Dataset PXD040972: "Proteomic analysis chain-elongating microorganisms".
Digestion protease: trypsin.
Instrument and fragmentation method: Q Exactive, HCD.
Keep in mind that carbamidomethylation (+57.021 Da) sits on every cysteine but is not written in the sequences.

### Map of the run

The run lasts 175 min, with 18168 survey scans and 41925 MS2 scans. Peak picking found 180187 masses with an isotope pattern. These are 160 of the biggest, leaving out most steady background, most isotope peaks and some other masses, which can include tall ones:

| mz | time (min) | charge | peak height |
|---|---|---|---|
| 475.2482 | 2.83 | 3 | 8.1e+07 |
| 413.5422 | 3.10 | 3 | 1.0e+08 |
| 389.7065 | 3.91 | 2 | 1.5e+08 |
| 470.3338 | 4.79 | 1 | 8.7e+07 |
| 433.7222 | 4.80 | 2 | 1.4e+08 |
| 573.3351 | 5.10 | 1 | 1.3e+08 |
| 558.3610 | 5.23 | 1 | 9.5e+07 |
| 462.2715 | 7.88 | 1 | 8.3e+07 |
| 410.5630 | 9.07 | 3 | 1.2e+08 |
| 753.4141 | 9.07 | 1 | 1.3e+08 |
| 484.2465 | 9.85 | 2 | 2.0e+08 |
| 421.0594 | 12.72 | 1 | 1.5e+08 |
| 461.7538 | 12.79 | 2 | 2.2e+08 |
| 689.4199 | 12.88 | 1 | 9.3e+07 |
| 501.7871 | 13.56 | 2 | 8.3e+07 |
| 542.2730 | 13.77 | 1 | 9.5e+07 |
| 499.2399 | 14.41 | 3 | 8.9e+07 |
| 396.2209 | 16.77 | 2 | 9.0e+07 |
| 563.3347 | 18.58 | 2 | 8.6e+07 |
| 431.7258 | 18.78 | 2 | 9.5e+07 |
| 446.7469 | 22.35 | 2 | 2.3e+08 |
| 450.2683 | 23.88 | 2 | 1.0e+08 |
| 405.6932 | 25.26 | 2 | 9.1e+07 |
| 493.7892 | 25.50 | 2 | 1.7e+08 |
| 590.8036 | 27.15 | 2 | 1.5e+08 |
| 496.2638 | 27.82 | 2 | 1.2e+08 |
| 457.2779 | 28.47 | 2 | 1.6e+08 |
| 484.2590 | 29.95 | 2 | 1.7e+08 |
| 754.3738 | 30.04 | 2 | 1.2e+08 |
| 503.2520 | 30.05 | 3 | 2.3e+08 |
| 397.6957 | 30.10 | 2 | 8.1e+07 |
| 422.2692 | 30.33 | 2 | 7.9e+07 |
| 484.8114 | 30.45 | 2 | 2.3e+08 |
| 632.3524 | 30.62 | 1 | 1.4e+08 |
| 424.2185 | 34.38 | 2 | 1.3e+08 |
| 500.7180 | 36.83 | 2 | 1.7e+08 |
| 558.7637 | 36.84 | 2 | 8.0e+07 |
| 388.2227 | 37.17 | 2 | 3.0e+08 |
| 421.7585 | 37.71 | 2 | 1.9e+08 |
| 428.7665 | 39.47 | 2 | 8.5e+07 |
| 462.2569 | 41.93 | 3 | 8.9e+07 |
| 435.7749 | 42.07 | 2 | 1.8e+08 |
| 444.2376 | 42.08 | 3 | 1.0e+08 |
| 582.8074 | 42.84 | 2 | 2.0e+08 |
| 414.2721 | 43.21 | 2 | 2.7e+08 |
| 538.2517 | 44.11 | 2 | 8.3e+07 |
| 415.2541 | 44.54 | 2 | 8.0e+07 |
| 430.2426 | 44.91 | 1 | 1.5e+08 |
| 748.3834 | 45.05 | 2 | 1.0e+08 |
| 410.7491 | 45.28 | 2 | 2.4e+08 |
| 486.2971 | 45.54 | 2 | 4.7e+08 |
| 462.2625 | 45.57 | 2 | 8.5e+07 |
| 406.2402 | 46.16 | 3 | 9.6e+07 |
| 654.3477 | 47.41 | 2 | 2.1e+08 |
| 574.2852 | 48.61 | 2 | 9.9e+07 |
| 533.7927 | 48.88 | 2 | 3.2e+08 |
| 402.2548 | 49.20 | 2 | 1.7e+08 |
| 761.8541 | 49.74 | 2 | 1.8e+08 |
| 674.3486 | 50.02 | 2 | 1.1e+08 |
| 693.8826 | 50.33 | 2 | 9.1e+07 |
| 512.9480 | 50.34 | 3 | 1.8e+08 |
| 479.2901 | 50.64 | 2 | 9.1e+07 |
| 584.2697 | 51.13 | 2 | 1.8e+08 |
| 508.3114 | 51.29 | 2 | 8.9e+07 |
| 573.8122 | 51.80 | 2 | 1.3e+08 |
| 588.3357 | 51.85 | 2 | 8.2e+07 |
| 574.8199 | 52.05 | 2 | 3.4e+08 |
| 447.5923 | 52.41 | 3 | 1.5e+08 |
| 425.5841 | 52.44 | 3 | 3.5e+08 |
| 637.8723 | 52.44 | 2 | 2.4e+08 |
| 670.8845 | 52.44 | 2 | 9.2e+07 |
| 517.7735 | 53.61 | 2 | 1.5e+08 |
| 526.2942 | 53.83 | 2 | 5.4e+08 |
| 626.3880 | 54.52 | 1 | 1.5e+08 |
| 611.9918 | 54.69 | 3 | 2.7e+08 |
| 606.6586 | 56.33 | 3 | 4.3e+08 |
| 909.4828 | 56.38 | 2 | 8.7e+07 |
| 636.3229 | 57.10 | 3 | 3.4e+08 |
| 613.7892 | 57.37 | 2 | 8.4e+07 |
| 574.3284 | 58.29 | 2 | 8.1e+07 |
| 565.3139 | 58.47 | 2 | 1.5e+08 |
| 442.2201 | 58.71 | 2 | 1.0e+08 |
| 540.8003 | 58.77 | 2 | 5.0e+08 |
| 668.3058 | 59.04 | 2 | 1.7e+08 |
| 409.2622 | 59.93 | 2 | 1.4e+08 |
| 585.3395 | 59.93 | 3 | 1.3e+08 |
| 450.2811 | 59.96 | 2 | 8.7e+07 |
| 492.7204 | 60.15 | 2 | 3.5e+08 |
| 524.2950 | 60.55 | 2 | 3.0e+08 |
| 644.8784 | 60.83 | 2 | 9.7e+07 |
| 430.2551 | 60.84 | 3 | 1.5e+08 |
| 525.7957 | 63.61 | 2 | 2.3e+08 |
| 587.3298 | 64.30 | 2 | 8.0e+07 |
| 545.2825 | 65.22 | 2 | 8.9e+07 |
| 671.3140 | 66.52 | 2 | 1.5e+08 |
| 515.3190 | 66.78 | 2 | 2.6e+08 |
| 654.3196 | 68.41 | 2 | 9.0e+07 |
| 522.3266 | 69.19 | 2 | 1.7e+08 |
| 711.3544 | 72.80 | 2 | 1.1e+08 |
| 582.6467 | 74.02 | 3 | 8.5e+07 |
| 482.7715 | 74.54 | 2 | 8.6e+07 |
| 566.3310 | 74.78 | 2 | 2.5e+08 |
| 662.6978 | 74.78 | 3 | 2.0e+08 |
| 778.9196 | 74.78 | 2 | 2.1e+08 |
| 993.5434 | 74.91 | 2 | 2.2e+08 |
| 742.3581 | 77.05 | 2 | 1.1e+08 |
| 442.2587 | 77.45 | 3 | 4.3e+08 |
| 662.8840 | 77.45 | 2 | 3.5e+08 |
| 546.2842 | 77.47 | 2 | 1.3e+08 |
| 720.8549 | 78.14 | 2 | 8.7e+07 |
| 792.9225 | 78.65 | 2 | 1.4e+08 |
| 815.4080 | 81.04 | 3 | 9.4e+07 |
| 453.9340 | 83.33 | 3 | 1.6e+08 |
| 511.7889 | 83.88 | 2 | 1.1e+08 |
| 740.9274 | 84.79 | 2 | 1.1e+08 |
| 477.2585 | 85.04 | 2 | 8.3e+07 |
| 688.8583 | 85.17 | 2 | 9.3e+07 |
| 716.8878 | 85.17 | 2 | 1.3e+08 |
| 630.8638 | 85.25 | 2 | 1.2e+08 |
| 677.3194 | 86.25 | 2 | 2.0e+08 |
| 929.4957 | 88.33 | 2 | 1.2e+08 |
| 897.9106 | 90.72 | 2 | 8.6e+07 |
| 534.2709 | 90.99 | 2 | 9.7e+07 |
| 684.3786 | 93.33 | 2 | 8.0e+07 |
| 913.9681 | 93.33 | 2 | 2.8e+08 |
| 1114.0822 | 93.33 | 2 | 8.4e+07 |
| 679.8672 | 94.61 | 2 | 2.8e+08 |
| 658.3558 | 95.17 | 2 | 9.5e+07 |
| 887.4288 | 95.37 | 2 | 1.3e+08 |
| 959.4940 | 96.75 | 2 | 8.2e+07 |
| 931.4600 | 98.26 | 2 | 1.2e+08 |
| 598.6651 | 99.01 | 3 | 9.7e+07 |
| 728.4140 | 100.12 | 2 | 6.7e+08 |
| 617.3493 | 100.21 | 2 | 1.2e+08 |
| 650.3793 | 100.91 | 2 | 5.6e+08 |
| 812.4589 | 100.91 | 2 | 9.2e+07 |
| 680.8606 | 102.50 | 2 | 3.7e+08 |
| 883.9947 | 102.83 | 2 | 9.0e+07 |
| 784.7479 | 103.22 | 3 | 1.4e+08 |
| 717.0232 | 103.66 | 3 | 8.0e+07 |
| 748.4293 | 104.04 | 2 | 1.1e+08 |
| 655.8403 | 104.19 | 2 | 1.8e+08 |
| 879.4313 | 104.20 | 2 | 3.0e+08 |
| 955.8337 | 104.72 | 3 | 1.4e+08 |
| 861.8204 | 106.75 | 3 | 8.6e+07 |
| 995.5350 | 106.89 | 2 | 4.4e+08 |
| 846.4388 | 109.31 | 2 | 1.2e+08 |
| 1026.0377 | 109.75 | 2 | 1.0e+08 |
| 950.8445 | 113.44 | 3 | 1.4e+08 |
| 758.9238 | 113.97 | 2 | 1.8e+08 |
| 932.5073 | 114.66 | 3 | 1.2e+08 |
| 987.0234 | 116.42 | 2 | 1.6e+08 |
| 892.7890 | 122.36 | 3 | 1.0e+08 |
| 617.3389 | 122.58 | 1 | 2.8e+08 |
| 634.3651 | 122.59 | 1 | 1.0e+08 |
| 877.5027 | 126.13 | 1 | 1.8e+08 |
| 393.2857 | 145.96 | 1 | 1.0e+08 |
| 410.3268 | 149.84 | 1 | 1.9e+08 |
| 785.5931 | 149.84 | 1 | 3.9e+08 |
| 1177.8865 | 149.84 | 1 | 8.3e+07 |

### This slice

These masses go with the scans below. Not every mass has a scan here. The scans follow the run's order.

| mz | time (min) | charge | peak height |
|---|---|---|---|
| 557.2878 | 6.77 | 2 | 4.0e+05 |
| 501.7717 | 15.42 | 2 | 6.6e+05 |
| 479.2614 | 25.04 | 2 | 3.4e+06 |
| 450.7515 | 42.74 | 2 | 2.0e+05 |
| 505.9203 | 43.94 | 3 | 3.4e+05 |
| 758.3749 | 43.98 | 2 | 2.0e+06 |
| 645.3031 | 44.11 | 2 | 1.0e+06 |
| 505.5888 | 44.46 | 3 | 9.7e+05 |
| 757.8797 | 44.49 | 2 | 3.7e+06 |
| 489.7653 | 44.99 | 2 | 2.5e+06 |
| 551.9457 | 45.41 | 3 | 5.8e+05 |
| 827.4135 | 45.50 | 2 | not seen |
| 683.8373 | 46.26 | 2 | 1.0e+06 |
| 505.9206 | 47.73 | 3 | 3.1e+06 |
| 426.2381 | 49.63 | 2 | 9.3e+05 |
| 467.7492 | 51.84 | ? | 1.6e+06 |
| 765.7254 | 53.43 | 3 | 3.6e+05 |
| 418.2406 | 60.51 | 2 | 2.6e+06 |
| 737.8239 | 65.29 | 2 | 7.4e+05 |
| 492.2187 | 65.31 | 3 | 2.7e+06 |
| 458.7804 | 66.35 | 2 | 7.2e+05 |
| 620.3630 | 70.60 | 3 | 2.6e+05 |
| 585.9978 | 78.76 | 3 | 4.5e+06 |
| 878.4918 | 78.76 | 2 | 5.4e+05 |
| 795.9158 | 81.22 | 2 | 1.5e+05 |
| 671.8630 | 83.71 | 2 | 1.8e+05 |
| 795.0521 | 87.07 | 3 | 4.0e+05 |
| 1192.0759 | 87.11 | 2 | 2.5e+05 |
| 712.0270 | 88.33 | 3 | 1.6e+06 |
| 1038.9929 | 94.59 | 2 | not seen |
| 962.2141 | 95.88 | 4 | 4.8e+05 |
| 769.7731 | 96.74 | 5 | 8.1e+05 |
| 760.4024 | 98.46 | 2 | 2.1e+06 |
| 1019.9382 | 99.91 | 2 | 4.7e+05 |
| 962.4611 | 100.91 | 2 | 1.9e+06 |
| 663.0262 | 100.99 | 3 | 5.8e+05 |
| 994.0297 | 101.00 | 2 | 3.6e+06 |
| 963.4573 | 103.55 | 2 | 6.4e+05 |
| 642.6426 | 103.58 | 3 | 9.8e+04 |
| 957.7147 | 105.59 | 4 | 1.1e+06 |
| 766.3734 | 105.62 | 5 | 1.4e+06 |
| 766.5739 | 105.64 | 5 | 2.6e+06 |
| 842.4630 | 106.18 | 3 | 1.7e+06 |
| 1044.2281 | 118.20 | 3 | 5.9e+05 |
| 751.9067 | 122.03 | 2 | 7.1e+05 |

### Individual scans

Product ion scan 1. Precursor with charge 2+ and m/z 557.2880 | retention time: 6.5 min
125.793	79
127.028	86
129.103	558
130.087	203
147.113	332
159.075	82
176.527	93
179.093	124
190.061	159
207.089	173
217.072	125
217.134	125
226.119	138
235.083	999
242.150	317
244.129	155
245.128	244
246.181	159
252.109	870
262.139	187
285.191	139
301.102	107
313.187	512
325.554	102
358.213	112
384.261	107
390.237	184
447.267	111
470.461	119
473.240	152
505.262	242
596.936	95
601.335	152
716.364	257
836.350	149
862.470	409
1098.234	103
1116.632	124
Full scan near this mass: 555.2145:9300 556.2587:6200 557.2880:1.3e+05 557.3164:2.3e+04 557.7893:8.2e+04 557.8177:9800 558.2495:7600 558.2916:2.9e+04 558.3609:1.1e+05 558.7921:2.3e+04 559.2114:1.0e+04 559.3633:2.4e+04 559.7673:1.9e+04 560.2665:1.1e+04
Marked peaks: 147.113 (y1); 262.139 (y2); 390.237 (y3); 505.262 (y4); 862.470 (y7); 252.109 (b2); 129.103 (y1-H2O); 130.087 (y1-NH3); 244.129 (y2-H2O); 235.083 (b2-NH3); 217.134 (int. PF-CO); 245.128 (int. PF); 358.213 (int. PFI); 473.240 (int. PFID); 601.335 (int. PFIDK); 716.364 (int. PFIDKD)
Putative IDs: {"NHPFIDKDK": "99%"}

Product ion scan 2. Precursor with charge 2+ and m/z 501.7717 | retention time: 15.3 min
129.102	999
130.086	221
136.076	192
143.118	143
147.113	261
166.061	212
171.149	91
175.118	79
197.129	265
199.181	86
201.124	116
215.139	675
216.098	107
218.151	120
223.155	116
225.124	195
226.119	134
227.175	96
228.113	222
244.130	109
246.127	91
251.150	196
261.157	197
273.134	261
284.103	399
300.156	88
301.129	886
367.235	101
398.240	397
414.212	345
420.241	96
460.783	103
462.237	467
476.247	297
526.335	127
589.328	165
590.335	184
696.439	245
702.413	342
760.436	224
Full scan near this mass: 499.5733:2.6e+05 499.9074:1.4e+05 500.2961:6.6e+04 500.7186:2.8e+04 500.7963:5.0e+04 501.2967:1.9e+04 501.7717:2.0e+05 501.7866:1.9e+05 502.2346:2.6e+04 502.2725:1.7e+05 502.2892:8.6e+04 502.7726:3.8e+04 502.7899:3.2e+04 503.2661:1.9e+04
Marked peaks: 147.113 (y1); 261.157 (y2); 476.247 (y4); 589.328 (y5); 702.413 (y6); 420.241 (y7²⁺); 301.129 (b2); 414.212 (b3); 129.102 (y1-H2O); 130.086 (y1-NH3); 244.130 (y2-NH3); 273.134 (a2); 136.076 (Y immonium)
Putative IDs: {"YHLISQNK": "99%"}

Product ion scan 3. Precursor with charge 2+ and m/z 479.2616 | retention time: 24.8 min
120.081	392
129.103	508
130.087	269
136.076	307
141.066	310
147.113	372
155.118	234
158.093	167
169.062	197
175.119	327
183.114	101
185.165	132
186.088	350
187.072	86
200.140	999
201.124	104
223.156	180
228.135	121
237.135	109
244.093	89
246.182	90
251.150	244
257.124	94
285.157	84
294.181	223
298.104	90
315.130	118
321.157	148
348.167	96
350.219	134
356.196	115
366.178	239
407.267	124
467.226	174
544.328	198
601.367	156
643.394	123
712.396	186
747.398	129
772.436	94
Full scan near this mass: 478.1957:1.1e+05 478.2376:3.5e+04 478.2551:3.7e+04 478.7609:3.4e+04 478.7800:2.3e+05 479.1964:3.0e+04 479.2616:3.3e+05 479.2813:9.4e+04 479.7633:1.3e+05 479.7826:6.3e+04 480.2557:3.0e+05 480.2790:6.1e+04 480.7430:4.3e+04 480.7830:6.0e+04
Marked peaks: 147.113 (y1); 294.181 (y2); 407.267 (y3); 544.328 (y4); 643.394 (y5); 772.436 (y6); 186.088 (b2); 315.130 (b3); 129.103 (y1-H2O); 130.087 (y1-NH3); 169.062 (b2-NH3); 298.104 (b3-NH3); 158.093 (a2); 348.167 (int. EVH-H2O); 350.219 (int. VHI); 366.178 (int. EVH); 120.081 (F immonium)
Putative IDs: {"ANEVHIFK": "99%"}

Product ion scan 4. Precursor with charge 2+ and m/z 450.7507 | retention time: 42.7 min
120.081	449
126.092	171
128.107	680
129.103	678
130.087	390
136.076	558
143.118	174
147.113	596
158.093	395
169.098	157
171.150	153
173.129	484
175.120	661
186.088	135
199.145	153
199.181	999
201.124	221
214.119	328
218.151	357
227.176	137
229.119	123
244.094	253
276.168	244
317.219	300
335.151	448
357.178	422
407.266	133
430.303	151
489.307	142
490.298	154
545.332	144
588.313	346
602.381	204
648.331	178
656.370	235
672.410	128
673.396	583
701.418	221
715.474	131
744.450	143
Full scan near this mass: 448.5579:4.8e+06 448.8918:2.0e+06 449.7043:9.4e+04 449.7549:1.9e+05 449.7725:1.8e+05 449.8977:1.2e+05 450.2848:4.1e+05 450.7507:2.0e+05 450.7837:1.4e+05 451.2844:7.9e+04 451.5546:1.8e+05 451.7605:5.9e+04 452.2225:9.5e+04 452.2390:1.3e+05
Marked peaks: 147.113 (y1); 588.313 (y5); 214.119 (b2); 129.103 (y1-H2O); 130.087 (y1-NH3)
Putative IDs: {"VNVPASWK": "90%"}

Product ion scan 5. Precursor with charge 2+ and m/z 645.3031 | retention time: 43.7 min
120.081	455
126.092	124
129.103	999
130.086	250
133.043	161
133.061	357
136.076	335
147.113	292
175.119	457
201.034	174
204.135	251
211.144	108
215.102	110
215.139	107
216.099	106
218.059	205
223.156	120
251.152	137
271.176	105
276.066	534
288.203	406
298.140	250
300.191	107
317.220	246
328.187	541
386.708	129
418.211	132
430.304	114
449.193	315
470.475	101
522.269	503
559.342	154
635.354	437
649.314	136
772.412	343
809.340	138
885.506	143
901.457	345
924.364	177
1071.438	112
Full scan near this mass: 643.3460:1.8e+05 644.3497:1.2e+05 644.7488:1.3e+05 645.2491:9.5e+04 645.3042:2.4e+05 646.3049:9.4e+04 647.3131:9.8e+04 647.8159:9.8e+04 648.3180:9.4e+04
Marked peaks: 175.119 (y1); 522.269 (y4); 635.354 (y5); 772.412 (y6); 386.708 (y6²⁺); 901.457 (y7); 276.066 (b2); 418.211 (y3-NH3); 133.043 (C(cam) immonium); 136.076 (Y immonium)
Putative IDs: {"DCIEHISPYR": "99%"}

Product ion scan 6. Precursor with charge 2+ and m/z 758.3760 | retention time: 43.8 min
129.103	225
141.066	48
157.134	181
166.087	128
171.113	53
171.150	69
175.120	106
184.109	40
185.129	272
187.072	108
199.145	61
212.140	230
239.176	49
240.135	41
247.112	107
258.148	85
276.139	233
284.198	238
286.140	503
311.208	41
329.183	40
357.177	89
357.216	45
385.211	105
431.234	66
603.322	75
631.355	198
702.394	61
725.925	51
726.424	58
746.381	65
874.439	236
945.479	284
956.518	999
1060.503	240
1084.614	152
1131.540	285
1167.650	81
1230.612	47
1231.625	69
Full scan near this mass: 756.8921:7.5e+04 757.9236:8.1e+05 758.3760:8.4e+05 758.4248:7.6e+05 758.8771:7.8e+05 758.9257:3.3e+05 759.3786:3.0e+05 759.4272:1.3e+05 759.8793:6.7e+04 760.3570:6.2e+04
Marked peaks: 175.120 (y1); 603.322 (y5); 702.394 (y6); 874.439 (y8); 945.479 (y9); 1060.503 (y10); 1131.540 (y11); 1230.612 (y12); 187.072 (b2); 286.140 (b3); 385.211 (b4); 258.148 (a3); 357.216 (a4); 357.177 (int. VADA); 1231.625 (y12 isotope)
Putative IDs: {"ADVVADAN[Deamidated]GVNNTVR": "95%"}

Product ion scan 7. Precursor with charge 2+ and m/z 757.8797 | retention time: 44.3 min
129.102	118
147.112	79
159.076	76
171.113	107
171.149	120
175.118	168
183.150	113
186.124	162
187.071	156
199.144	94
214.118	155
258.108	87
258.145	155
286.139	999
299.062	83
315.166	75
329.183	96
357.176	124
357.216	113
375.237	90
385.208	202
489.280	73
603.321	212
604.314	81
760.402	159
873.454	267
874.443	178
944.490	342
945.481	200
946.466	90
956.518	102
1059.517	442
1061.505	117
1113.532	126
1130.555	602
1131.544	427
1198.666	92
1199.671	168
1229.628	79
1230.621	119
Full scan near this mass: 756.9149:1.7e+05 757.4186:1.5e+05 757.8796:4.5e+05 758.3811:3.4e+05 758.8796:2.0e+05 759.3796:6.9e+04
Against scan 6, the neutral mass is about 0.99 Da lighter. Recurring here: that scan's b2, b3, b4, y1 and y5. Shifted by that mass: that scan's y8 to 873.454, y9 to 944.490, y10 to 1059.517, y11 to 1130.555, y12 to 1229.628.
Marked peaks: 175.118 (y1); 375.237 (y3); 489.280 (y4); 603.321 (y5); 873.454 (y8); 944.490 (y9); 1059.517 (y10); 1130.555 (y11); 1229.628 (y12); 187.071 (b2); 286.139 (b3); 385.208 (b4); 1113.532 (y11-NH3); 159.076 (a2); 258.145 (a3); 357.216 (a4); 171.113 (int. VA); 171.149 (int. VV-CO); 186.124 (int. VN-CO); 199.144 (int. VV); 214.118 (int. VN); 258.108 (int. ADA); 315.166 (int. NTV); 357.176 (int. VADA); 1230.621 (y12 isotope)
Putative IDs: {"ADVVADANGVNNTVR": "99%"}

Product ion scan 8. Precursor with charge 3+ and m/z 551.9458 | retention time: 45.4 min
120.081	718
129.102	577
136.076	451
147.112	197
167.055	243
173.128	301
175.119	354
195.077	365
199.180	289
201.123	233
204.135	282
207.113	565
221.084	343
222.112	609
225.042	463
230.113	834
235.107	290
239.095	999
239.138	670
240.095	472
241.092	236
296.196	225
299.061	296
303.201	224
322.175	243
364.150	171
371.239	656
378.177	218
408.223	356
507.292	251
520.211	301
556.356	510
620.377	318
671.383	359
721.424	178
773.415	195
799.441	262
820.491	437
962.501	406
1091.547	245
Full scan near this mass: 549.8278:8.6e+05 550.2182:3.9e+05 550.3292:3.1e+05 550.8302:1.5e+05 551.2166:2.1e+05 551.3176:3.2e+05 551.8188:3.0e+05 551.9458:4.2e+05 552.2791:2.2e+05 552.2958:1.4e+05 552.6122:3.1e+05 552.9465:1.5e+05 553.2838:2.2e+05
Marked peaks: 175.119 (y1); 371.239 (y3); 556.356 (y5); 671.383 (y6); 799.441 (y7); 962.501 (y8); 1091.547 (y9); 230.113 (b2); 364.150 (int. SFE); 120.081 (F immonium); 136.076 (Y immonium)
Putative IDs: {"TQVSFEYQDGKPVR": "99%"}

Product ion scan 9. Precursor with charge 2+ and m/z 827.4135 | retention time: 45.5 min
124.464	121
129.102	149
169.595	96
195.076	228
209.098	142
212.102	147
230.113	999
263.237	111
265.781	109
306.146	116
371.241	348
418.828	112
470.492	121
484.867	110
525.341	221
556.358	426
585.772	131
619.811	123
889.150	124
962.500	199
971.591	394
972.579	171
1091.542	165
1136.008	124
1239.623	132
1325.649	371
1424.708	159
The same neutral mass as scan 8, at another charge and at about the same time. Shared peaks include that scan's b2, y3, y5, y8 and y9.
Marked peaks: 371.241 (y3); 556.358 (y5); 962.500 (y8); 1091.542 (y9); 619.811 (y10²⁺); 1325.649 (y11); 1424.708 (y12); 230.113 (b2); 212.102 (b2-H2O)
Putative IDs: {"TQVSFEYQDGKPVR": "99%"}

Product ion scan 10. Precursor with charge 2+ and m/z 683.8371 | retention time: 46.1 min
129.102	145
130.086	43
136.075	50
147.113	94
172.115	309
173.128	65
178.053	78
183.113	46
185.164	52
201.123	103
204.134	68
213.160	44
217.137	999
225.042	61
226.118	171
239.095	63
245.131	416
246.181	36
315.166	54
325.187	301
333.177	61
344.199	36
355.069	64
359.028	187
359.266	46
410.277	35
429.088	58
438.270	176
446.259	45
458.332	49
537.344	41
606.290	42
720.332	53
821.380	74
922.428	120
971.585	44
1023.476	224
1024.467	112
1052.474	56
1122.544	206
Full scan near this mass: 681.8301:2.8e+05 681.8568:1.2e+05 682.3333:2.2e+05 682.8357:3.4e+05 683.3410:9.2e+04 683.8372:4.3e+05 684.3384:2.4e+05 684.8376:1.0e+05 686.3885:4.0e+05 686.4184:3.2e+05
Marked peaks: 147.113 (y1); 204.134 (y2); 333.177 (y3); 446.259 (y4); 606.290 (y5); 720.332 (y6); 821.380 (y7); 922.428 (y8); 1023.476 (y9); 1122.544 (y10); 245.131 (b2); 344.199 (b3); 129.102 (y1-H2O); 130.086 (y1-NH3); 315.166 (y3-H2O); 217.137 (a2); 173.128 (int. VT-CO); 183.113 (int. VT-H2O); 185.164 (int. IV-CO); 201.123 (int. VT); 213.160 (int. IV)
Putative IDs: {"MIVTTTNCIEGK": "99%"}

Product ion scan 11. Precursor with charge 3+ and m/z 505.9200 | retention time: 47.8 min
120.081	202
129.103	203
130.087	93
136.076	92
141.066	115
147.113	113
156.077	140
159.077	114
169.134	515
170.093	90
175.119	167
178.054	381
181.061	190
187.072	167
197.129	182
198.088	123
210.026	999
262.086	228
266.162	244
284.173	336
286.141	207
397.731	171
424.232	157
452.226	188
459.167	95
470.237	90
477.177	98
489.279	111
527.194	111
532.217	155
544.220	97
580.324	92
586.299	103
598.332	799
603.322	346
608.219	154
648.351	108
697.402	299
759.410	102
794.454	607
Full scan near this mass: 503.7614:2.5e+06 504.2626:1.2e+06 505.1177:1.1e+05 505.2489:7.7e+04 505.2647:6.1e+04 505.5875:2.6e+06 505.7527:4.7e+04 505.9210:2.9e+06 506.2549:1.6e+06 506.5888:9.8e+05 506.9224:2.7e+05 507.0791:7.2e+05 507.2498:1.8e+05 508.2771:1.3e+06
The same neutral mass as scan 6, at another charge, but 4 min later. Recurring here: that scan's b2, b3, y1 and y5.
Marked peaks: 175.119 (y1); 489.279 (y4); 603.322 (y5); 759.410 (y7); 187.072 (b2); 286.141 (b3); 586.299 (y5-NH3); 159.077 (a2)
Putative IDs: {"ADVVADAN[Deamidated]GVNNTVR": "75%", "ADVVADANGVNNTVR via the M+1 peak": "5%", "anything else": "20%"}
The 1 Da shift has two readings: isotope or deamidation.

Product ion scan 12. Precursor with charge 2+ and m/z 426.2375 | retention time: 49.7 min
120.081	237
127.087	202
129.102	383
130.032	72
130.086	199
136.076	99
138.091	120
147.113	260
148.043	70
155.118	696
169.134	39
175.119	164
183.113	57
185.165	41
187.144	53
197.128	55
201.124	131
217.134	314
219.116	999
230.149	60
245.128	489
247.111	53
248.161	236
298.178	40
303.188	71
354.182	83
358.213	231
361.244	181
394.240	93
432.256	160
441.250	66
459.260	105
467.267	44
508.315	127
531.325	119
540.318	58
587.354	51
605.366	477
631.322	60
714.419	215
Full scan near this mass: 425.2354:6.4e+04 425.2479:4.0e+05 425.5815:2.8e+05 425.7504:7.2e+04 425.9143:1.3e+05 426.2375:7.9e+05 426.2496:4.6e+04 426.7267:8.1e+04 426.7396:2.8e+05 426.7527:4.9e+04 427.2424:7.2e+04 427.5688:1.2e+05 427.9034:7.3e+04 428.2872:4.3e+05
Marked peaks: 147.113 (y1); 248.161 (y2); 361.244 (y3); 508.315 (y4); 605.366 (y5); 303.188 (y5²⁺); 247.111 (b2); 129.102 (y1-H2O); 130.086 (y1-NH3); 230.149 (y2-H2O); 587.354 (y5-H2O); 183.113 (b2-CH4SO); 540.318 (b5-CH4SO); 219.116 (a2); 394.240 (p-CH4SO²⁺); 169.134 (int. VP-CO); 197.128 (int. VP); 217.134 (int. PF-CO); 245.128 (int. PF); 358.213 (int. PFL); 459.260 (int. PFLT); 120.081 (F immonium)
Putative IDs: {"M[Oxidation]VPFLTK": "99%"}

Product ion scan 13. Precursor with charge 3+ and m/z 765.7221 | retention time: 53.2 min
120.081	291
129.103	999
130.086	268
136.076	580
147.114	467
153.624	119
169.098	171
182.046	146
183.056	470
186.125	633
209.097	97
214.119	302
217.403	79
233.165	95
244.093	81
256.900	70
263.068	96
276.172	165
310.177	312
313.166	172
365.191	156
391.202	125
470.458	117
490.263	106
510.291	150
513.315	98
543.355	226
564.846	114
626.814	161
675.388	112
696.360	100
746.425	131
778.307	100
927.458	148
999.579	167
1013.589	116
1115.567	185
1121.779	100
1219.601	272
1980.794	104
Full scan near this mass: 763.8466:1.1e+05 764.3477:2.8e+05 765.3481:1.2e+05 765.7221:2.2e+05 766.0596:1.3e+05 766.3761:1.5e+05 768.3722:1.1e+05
Marked peaks: 147.114 (y1); 310.177 (y2); 510.291 (y4); 696.360 (y6); 927.458 (y15²⁺); 214.119 (b2); 129.103 (y1-H2O); 130.086 (y1-NH3); 186.125 (a2); 365.191 (int. LNH); 136.076 (Y immonium)
Putative IDs: {"NVLNHIQKEEQQHGESIYK via the M+1 peak": "90%"}

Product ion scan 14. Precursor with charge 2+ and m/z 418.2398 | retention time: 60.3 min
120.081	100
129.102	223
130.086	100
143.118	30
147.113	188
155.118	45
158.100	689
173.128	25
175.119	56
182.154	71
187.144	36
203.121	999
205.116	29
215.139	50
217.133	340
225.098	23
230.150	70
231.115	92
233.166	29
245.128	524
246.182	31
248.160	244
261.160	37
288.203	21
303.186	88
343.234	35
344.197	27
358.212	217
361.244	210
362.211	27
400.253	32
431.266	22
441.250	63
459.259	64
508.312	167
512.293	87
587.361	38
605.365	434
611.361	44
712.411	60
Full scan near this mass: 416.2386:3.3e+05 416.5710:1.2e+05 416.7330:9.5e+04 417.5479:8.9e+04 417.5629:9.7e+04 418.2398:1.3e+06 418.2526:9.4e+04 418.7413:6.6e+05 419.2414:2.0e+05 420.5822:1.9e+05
Relative to scan 12, this peptide measures about 16.00 Da lighter. Shared peaks include scan 12's y1, y2, y3, y4, y5 and y5²⁺. Moved by the same mass: scan 12's b2 to 231.115.
Marked peaks: 147.113 (y1); 248.160 (y2); 361.244 (y3); 508.312 (y4); 605.365 (y5); 303.186 (y5²⁺); 231.115 (b2); 129.102 (y1-H2O); 130.086 (y1-NH3); 230.150 (y2-H2O); 343.234 (y3-H2O); 203.121 (a2); 187.144 (int. LT-CO); 215.139 (int. LT); 217.133 (int. PF-CO); 233.166 (int. FL-CO); 245.128 (int. PF); 261.160 (int. FL); 344.197 (int. VPF); 358.212 (int. PFL); 459.259 (int. PFLT); 120.081 (F immonium)
Putative IDs: {"MVPFLTK": "99%"}

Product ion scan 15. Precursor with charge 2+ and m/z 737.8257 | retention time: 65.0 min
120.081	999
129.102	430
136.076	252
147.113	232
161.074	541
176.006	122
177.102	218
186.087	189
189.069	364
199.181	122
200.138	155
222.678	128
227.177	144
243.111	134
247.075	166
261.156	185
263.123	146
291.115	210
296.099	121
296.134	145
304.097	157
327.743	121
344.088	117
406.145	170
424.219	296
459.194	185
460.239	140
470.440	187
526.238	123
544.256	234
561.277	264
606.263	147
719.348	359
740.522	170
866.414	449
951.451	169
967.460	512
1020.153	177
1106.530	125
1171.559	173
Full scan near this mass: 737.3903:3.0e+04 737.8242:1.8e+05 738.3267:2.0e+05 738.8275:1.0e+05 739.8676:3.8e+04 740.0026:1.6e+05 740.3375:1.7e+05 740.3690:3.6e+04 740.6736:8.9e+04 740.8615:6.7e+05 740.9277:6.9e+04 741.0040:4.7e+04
Marked peaks: 147.113 (y1); 261.156 (y2); 424.219 (y3); 561.277 (y4); 719.348 (y6); 866.414 (y7); 967.460 (y8); 1171.559 (y10); 189.069 (b2); 304.097 (b3); 129.102 (y1-H2O); 544.256 (y4-NH3); 161.074 (a2); 247.075 (int. MD); 296.134 (int. GTH); 120.081 (F immonium); 136.076 (Y immonium)
Putative IDs: {"GMDGFTFGTHYNK": "99%"}

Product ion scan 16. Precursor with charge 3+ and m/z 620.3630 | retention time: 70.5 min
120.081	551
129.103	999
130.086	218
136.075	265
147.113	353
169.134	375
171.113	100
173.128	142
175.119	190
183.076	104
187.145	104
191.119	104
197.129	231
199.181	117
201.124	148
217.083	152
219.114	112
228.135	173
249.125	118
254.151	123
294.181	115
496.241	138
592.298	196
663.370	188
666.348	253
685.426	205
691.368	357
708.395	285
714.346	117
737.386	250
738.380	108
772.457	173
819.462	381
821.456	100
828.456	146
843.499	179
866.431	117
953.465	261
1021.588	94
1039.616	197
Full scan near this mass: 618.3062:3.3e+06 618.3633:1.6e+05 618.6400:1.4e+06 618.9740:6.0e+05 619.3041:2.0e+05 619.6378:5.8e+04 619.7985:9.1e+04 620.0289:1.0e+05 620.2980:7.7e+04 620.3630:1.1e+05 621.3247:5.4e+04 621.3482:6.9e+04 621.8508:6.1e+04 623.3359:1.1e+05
Marked peaks: no ion series assigned
Putative IDs: unknown

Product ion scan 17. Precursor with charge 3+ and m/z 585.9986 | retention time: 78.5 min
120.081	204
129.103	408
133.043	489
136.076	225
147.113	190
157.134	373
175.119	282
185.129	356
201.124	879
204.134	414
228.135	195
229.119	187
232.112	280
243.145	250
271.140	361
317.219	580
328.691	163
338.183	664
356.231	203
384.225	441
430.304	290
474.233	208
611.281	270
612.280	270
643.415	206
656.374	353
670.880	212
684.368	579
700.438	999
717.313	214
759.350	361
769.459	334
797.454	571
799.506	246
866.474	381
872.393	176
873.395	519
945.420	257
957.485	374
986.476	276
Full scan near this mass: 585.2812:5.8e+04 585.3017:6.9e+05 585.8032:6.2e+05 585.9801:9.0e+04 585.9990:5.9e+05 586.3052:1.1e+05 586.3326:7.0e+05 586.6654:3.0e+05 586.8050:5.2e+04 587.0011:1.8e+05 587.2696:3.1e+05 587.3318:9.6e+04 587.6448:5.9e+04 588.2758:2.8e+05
Marked peaks: 147.113 (y1); 204.134 (y2); 317.219 (y3); 430.304 (y4); 643.415 (y7); 700.438 (y8); 799.506 (y9); 474.233 (b4); 684.368 (b6); 797.454 (b7); 957.485 (b8); 129.103 (y1-H2O); 656.374 (a6); 769.459 (a7); 271.140 (int. VGGG); 133.043 (C(cam) immonium)
Putative IDs: {"TSERPIICVGGGVILGK": "99%"}

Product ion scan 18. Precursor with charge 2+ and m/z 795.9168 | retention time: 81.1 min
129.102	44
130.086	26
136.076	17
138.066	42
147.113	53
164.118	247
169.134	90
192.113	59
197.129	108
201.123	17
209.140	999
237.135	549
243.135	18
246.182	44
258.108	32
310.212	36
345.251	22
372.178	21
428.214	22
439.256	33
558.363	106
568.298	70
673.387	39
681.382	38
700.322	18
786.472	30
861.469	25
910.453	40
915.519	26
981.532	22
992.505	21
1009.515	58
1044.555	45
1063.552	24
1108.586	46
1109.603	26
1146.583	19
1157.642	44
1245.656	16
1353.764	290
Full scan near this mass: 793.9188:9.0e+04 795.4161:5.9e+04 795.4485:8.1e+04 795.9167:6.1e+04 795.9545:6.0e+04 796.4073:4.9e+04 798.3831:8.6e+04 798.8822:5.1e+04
Marked peaks: 147.113 (y1); 861.469 (y9); 992.505 (y10); 1063.552 (y11); 258.108 (b3); 428.214 (b5); 129.102 (y1-H2O); 130.086 (y1-NH3); 201.123 (y2-NH3)
Putative IDs: {"AADIGVAMGITGTDVAK via the M+1 peak": "90%"}

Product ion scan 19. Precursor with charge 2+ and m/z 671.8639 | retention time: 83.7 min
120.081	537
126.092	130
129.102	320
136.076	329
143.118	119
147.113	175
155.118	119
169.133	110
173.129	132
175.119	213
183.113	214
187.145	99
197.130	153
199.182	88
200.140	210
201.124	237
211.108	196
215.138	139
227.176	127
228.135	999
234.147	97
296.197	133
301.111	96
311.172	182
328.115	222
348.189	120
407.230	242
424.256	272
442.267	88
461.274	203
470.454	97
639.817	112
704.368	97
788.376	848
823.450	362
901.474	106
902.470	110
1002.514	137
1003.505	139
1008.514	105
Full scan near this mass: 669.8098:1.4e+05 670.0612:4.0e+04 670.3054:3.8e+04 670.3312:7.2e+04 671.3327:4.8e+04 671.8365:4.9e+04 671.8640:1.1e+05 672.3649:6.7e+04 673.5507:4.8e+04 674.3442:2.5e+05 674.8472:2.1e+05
Marked peaks: 147.113 (y1); 234.147 (y2); 348.189 (y3); 461.274 (y4); 788.376 (y7); 901.474 (y8); 1002.514 (y9); 228.135 (b2); 442.267 (b4); 129.102 (y1-H2O); 211.108 (b2-NH3); 424.256 (b4-H2O); 200.140 (a2); 187.145 (int. IT-CO); 197.130 (int. IT-H2O); 215.138 (int. IT); 328.115 (int. PDD); 902.470 (y8 isotope)
Putative IDs: {"LNITIPDDLNSK": "99%"}

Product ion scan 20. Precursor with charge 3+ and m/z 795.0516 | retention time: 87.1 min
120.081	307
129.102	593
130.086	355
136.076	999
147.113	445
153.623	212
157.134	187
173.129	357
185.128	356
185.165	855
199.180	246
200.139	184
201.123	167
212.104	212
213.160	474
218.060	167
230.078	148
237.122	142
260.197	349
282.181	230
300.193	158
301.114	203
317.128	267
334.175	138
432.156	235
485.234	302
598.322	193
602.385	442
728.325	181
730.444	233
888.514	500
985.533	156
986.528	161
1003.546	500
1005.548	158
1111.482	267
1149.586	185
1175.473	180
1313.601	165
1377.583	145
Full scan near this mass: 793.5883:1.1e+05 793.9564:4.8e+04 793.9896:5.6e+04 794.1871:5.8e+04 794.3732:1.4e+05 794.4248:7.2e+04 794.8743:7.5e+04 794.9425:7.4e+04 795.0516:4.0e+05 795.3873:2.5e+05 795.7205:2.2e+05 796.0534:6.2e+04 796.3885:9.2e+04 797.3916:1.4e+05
Marked peaks: 147.113 (y1); 260.197 (y2); 602.385 (y6); 730.444 (y7); 888.514 (y9); 1003.546 (y10); 185.128 (b2); 485.234 (b5); 598.322 (b6); 129.102 (y1-H2O); 130.086 (y1-NH3); 985.533 (y10-H2O); 1149.586 (y11-NH3); 157.134 (a2); 218.060 (int. CG); 230.078 (int. DN); 301.114 (int. ADN); 317.128 (int. CGV); 432.156 (int. CGVD); 136.076 (Y immonium); 986.528 (y10-H2O isotope)
Putative IDs: {"IAADNICGVDSTYDGTQGTAIIK": "90%"}

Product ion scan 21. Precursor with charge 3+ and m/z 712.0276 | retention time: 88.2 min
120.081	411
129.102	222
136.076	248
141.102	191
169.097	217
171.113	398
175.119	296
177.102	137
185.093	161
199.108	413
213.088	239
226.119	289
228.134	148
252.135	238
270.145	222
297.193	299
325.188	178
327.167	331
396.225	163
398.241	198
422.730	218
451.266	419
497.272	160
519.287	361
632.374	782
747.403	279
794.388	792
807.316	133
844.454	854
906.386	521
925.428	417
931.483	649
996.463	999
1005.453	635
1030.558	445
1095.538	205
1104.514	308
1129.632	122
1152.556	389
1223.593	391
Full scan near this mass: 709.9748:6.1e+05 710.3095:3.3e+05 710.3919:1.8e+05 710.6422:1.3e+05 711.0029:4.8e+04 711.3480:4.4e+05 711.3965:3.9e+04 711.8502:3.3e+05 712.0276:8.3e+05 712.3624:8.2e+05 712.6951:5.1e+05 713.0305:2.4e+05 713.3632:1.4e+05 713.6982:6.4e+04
Marked peaks: 175.119 (y1); 519.287 (y5); 632.374 (y6); 747.403 (y7); 844.454 (y8); 422.730 (y8²⁺); 931.483 (y9); 1030.558 (y10); 1129.632 (y11); 807.316 (b7); 906.386 (b8); 1005.453 (b9); 1104.514 (b10); 177.102 (a2); 171.113 (int. LG); 185.093 (int. SP); 213.088 (int. PD); 120.081 (F immonium)
Putative IDs: {"GFDEKDDVVVVSPDLGSVTR": "99%"}

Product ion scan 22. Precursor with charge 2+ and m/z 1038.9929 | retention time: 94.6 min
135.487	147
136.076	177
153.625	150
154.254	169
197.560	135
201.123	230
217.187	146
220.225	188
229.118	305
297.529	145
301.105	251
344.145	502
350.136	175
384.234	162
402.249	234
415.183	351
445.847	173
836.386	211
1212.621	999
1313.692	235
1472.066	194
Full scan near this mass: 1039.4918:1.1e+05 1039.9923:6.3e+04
Marked peaks: 402.249 (y3); 1212.621 (y10); 229.118 (b2); 344.145 (b3); 415.183 (b4); 384.234 (y3-H2O); 201.123 (a2); 350.136 (int. DAY); 136.076 (Y immonium)
Putative IDs: {"DIDAYADTPVIQEEDLNR": "90%"}

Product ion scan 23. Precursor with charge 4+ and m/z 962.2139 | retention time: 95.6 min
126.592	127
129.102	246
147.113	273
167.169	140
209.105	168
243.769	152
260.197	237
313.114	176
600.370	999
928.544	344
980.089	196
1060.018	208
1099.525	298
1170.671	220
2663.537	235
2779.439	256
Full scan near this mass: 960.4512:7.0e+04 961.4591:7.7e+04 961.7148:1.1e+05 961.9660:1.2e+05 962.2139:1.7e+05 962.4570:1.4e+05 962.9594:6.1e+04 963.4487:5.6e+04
Marked peaks: 147.113 (y1); 260.197 (y2); 600.370 (y6); 928.544 (y10); 1170.671 (y12); 1060.018 (y20²⁺); 1099.525 (b11); 129.102 (y1-H2O); 209.105 (int. HA)
Putative IDs: {"DKHAFEGGSAVQQAEAVM[Oxidation]ADEDNEKEIGASIPGSVIK via the M+2 peak": "55%", "anything else": "45%"}

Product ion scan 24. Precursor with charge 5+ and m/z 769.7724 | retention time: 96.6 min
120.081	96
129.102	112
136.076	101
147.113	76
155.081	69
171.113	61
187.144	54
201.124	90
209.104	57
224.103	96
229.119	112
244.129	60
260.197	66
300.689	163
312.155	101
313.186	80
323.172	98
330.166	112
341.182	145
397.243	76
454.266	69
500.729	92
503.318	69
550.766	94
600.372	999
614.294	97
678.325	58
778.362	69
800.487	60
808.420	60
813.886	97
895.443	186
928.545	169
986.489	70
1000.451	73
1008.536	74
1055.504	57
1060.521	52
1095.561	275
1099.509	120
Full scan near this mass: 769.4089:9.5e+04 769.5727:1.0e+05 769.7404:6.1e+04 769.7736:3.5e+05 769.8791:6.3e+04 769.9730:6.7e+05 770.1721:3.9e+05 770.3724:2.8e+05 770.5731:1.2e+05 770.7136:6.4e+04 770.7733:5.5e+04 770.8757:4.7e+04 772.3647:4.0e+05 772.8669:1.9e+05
Marked peaks: 147.113 (y1); 260.197 (y2); 503.318 (y5); 600.372 (y6); 300.689 (y6²⁺); 800.487 (y8); 928.545 (y10); 986.489 (y19²⁺); 244.129 (b2); 1000.451 (b10); 500.729 (b10²⁺); 1099.509 (b11); 614.294 (b12²⁺); 678.325 (b13²⁺); 778.362 (b15²⁺); 813.886 (b16²⁺); 129.102 (y1-H2O); 155.081 (int. PG); 171.113 (int. AV); 201.124 (int. SI); 209.104 (int. HA); 341.182 (int. PGSV); 454.266 (int. PGSVI); 120.081 (F immonium)
Putative IDs: {"DKHAFEGGSAVQQAEAVM[Oxidation]ADEDNEKEIGASIPGSVIK via the M+1 peak": "85%", "anything else": "15%"}

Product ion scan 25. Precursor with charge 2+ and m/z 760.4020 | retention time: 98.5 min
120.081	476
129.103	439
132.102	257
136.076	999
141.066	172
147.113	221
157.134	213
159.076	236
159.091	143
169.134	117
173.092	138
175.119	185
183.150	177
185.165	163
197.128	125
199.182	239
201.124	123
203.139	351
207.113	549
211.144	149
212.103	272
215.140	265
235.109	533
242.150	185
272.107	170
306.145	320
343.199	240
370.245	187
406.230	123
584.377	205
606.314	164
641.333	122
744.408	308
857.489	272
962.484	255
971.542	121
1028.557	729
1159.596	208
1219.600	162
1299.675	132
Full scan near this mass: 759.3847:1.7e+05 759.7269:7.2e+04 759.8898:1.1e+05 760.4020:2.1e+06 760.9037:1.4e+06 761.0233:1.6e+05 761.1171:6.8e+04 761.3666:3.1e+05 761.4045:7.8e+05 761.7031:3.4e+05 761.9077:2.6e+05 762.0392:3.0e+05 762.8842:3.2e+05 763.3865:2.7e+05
Marked peaks: 132.102 (y1); 203.139 (y2); 370.245 (b4); 584.377 (b6); 744.408 (b7); 857.489 (b8); 971.542 (b10); 1028.557 (b11); 1159.596 (b12); 343.199 (y4-H2O); 242.150 (int. GLA)
Putative IDs: {"KGLATLCIGGGMGTAL": "99%"}

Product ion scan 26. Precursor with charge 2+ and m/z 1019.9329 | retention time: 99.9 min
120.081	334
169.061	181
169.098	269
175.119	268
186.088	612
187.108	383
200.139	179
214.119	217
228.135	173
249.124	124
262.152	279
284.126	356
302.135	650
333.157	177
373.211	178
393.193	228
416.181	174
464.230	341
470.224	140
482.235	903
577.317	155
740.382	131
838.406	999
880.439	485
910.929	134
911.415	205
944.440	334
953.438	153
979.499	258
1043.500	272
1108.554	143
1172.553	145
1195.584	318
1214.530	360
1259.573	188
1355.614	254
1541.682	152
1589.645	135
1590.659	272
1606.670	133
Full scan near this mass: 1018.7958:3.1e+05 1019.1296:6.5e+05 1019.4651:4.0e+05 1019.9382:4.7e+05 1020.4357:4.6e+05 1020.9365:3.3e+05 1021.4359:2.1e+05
Marked peaks: 175.119 (y1); 262.152 (y2); 393.193 (y3); 464.230 (y4); 577.317 (y5); 740.382 (y6); 944.440 (y8); 1043.500 (y9); 1172.553 (y10); 1259.573 (y11); 186.088 (b2); 333.157 (b3); 880.439 (y8-CH4SO); 1108.554 (y10-CH4SO); 1195.584 (y11-CH4SO); 1355.614 (y12-CH4SO); 1541.682 (y14-CH4SO); 169.061 (b2-NH3); 120.081 (F immonium)
Putative IDs: {"ANFTGECSEVGM[Oxidation]YLAMSR": "99%"}

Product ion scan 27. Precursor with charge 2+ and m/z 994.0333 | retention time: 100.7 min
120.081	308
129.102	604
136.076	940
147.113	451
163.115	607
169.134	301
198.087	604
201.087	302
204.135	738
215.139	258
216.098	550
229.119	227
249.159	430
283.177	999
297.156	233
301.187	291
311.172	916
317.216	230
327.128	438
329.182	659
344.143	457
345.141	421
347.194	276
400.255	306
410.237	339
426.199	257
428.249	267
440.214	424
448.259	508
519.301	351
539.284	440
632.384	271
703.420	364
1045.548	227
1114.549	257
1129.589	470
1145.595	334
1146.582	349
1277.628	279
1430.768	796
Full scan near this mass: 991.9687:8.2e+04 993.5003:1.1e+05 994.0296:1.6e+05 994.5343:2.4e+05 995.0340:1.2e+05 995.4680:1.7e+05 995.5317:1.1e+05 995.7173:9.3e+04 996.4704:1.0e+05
Marked peaks: 147.113 (y1); 204.135 (y2); 317.216 (y3); 448.259 (y4); 519.301 (y5); 632.384 (y6); 703.420 (y7); 1430.768 (y15); 216.098 (b3); 329.182 (b4); 428.249 (b5); 1114.549 (b12); 129.102 (y1-H2O); 198.087 (b3-H2O); 311.172 (b4-H2O); 410.237 (b5-H2O); 539.284 (b6-H2O); 301.187 (a4); 400.255 (a5); 215.139 (int. TI); 229.119 (int. VE)
Putative IDs: {"GGTIVEPTSGNTGIALAMIGK": "99%"}

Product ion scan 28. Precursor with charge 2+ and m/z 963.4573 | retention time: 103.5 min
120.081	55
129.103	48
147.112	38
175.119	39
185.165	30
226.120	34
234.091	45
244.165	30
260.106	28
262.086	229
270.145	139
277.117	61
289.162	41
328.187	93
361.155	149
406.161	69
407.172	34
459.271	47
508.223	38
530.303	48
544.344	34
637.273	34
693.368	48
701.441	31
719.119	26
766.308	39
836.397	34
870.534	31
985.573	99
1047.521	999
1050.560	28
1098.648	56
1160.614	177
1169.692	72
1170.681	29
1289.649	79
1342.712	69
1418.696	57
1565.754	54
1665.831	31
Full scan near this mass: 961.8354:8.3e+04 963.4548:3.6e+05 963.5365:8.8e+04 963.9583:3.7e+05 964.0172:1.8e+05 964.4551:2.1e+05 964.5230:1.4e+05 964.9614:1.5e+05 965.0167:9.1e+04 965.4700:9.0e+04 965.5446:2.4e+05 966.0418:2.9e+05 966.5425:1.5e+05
Marked peaks: 175.119 (y1); 289.162 (y3); 459.271 (y5); 530.303 (y6); 693.368 (y7); 1047.521 (y10); 1160.614 (y11); 1289.649 (y12); 1418.696 (y13); 1565.754 (y14); 262.086 (b2); 361.155 (b3); 508.223 (b4); 637.273 (b5); 766.308 (b6); 234.091 (a2); 226.120 (int. PQ); 260.106 (int. CV); 277.117 (int. FE); 406.161 (int. FEE); 407.172 (int. CVF); 120.081 (F immonium)
Putative IDs: {"TCVFEEIPQEYAGLGGR": "99%"}

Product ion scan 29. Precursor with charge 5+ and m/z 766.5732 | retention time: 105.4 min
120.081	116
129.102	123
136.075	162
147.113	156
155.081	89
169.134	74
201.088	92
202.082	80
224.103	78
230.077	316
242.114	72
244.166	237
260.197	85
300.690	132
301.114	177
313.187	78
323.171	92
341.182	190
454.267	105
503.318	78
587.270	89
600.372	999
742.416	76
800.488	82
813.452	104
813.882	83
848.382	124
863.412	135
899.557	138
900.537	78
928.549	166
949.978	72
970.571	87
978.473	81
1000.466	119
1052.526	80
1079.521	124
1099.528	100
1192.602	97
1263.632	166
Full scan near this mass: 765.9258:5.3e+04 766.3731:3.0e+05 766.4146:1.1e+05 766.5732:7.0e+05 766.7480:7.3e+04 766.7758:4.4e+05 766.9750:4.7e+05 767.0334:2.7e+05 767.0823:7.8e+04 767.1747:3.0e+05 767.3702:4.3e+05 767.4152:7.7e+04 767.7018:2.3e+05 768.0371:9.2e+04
Marked peaks: 147.113 (y1); 260.197 (y2); 503.318 (y5); 600.372 (y6); 300.690 (y6²⁺); 800.488 (y8); 928.549 (y10); 1099.528 (b11); 813.882 (b16²⁺); 863.412 (b17²⁺); 129.102 (y1-H2O); 1192.602 (y23-H2O²⁺); 155.081 (int. PG); 201.088 (int. AE); 202.082 (int. GGS); 224.103 (int. PGS-H2O); 230.077 (int. DN); 242.114 (int. PGS); 341.182 (int. PGSV); 454.267 (int. PGSVI); 120.081 (F immonium)
Putative IDs: {"DKHAFEGGSAVQQAEAVMADEDNEKEIGASIPGSVIK via the M+1 peak": "80%", "DKHAFEGGSAVQQAEAVMADEDN[Deamidated]EKEIGASIPGSVIK": "10%"}
The 1 Da shift has two readings: isotope or deamidation.

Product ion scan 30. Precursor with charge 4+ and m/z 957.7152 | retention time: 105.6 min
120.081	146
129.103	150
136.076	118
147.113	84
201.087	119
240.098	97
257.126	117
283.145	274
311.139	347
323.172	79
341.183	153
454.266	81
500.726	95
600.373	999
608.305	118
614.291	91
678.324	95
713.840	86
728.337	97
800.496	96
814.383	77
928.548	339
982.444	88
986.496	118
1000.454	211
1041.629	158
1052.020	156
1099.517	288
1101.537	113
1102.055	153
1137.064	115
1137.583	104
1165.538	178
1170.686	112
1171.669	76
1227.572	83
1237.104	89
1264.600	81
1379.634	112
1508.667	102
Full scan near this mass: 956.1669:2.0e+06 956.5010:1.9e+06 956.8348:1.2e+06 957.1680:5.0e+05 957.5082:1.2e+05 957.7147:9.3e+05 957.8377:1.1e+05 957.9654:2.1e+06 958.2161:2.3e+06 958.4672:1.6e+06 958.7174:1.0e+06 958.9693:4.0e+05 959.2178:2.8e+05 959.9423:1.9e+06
Marked peaks: 147.113 (y1); 600.373 (y6); 800.496 (y8); 928.548 (y10); 1041.629 (y11); 1170.686 (y12); 986.496 (y19²⁺); 1052.020 (y20²⁺); 1101.537 (y21²⁺); 1137.064 (y22²⁺); 1237.104 (y24²⁺); 728.337 (b6); 1000.454 (b10); 500.726 (b10²⁺); 1099.517 (b11); 1227.572 (b12); 614.291 (b12²⁺); 678.324 (b13²⁺); 713.840 (b14²⁺); 129.103 (y1-H2O); 982.444 (b10-H2O); 201.087 (int. AE); 257.126 (int. QQ); 341.183 (int. PGSV); 454.266 (int. PGSVI); 120.081 (F immonium)
Putative IDs: {"DKHAFEGGSAVQQAEAVMADEDNEKEIGASIPGSVIK": "90%"}

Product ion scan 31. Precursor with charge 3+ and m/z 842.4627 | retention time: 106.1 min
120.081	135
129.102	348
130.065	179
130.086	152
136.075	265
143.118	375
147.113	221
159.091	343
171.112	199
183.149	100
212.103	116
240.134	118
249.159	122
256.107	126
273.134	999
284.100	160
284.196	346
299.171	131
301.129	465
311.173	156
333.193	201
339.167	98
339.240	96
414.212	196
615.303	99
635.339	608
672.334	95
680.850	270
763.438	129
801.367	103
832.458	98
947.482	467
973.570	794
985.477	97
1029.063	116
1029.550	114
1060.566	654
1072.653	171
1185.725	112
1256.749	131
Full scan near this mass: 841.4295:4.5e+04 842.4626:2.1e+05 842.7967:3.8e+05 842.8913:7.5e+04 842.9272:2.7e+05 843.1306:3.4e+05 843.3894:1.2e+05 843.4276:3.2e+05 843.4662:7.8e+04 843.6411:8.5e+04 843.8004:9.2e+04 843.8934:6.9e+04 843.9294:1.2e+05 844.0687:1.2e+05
Marked peaks: 147.113 (y1); 635.339 (y5); 763.438 (y6); 973.570 (y8); 1185.725 (y10); 1256.749 (y11); 1029.063 (y18²⁺); 171.112 (b2); 284.196 (b3); 129.102 (y1-H2O); 130.086 (y1-NH3); 143.118 (a2); 299.171 (int. IAN); 339.240 (int. PIK); 136.075 (Y immonium)
Putative IDs: {"GIIANPNCSTIQALVPIKPLYDK": "90%"}

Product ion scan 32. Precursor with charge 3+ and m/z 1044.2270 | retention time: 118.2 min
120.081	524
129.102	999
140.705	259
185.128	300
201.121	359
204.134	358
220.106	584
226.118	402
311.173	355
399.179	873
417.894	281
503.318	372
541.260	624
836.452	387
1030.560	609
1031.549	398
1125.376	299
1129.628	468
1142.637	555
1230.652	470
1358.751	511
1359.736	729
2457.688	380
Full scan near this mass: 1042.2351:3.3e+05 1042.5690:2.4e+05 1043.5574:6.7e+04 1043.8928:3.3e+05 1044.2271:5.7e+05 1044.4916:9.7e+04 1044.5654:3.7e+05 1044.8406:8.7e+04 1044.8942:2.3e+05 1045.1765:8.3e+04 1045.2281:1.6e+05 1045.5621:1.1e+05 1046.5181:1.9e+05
Marked peaks: 204.134 (y2); 503.318 (y5); 1142.637 (y11); 1030.560 (b10); 1129.628 (b11); 1358.751 (b14); 129.102 (y1-H2O); 541.260 (int. PQSLD)
Putative IDs: {"KAAPSYGLEIVTAGVTNVSEVPQSLDSIVGK via the M+1 peak": "55%", "anything else": "45%"}

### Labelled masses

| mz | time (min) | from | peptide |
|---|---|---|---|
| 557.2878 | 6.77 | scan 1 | NHPFIDKDK |
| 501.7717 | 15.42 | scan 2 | YHLISQNK |
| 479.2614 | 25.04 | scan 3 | ANEVHIFK |
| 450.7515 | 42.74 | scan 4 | VNVPASWK |
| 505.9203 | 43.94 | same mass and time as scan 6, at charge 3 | ADVVADAN[Deamidated]GVNNTVR |
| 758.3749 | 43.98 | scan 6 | ADVVADAN[Deamidated]GVNNTVR |
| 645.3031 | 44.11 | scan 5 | DCIEHISPYR |
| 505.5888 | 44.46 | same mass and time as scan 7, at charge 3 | ADVVADANGVNNTVR |
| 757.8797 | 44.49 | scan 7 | ADVVADANGVNNTVR |
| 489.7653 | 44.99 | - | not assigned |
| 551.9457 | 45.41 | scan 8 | TQVSFEYQDGKPVR |
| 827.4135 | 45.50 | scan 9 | TQVSFEYQDGKPVR |
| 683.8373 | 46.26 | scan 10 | MIVTTTNCIEGK |
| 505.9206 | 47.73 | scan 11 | ADVVADAN[Deamidated]GVNNTVR (uncertain) |
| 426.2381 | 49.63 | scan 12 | M[Oxidation]VPFLTK |
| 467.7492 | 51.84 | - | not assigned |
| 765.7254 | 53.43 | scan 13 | NVLNHIQKEEQQHGESIYK via the M+1 peak |
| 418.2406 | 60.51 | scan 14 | MVPFLTK |
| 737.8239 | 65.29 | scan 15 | GMDGFTFGTHYNK |
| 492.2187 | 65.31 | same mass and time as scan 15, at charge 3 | GMDGFTFGTHYNK |
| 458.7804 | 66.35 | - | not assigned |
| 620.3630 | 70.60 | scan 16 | not assigned |
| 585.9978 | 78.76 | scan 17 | TSERPIICVGGGVILGK |
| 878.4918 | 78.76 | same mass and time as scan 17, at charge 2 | TSERPIICVGGGVILGK |
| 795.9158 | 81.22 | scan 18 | AADIGVAMGITGTDVAK via the M+1 peak |
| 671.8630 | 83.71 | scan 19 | LNITIPDDLNSK |
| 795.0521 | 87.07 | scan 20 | IAADNICGVDSTYDGTQGTAIIK |
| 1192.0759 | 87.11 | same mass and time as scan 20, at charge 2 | IAADNICGVDSTYDGTQGTAIIK |
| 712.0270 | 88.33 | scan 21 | GFDEKDDVVVVSPDLGSVTR |
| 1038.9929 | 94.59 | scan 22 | DIDAYADTPVIQEEDLNR |
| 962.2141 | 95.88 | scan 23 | DKHAFEGGSAVQQAEAVM[Oxidation]ADEDNEKEIGASIPGSVIK via the M+2 peak (uncertain) |
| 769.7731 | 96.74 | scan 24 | DKHAFEGGSAVQQAEAVM[Oxidation]ADEDNEKEIGASIPGSVIK via the M+1 peak |
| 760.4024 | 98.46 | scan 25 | KGLATLCIGGGMGTAL |
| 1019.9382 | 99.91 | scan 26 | ANFTGECSEVGM[Oxidation]YLAMSR |
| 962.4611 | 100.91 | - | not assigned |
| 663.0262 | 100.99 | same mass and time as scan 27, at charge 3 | GGTIVEPTSGNTGIALAMIGK |
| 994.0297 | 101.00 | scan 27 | GGTIVEPTSGNTGIALAMIGK |
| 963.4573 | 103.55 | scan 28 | TCVFEEIPQEYAGLGGR |
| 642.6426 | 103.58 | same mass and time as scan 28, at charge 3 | TCVFEEIPQEYAGLGGR |
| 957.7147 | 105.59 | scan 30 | DKHAFEGGSAVQQAEAVMADEDNEKEIGASIPGSVIK |
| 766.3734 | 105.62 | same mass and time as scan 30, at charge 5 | DKHAFEGGSAVQQAEAVMADEDNEKEIGASIPGSVIK |
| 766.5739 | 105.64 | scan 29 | DKHAFEGGSAVQQAEAVMADEDNEKEIGASIPGSVIK via the M+1 peak (uncertain) |
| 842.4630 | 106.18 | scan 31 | GIIANPNCSTIQALVPIKPLYDK |
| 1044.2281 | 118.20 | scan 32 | KAAPSYGLEIVTAGVTNVSEVPQSLDSIVGK via the M+1 peak (uncertain) |
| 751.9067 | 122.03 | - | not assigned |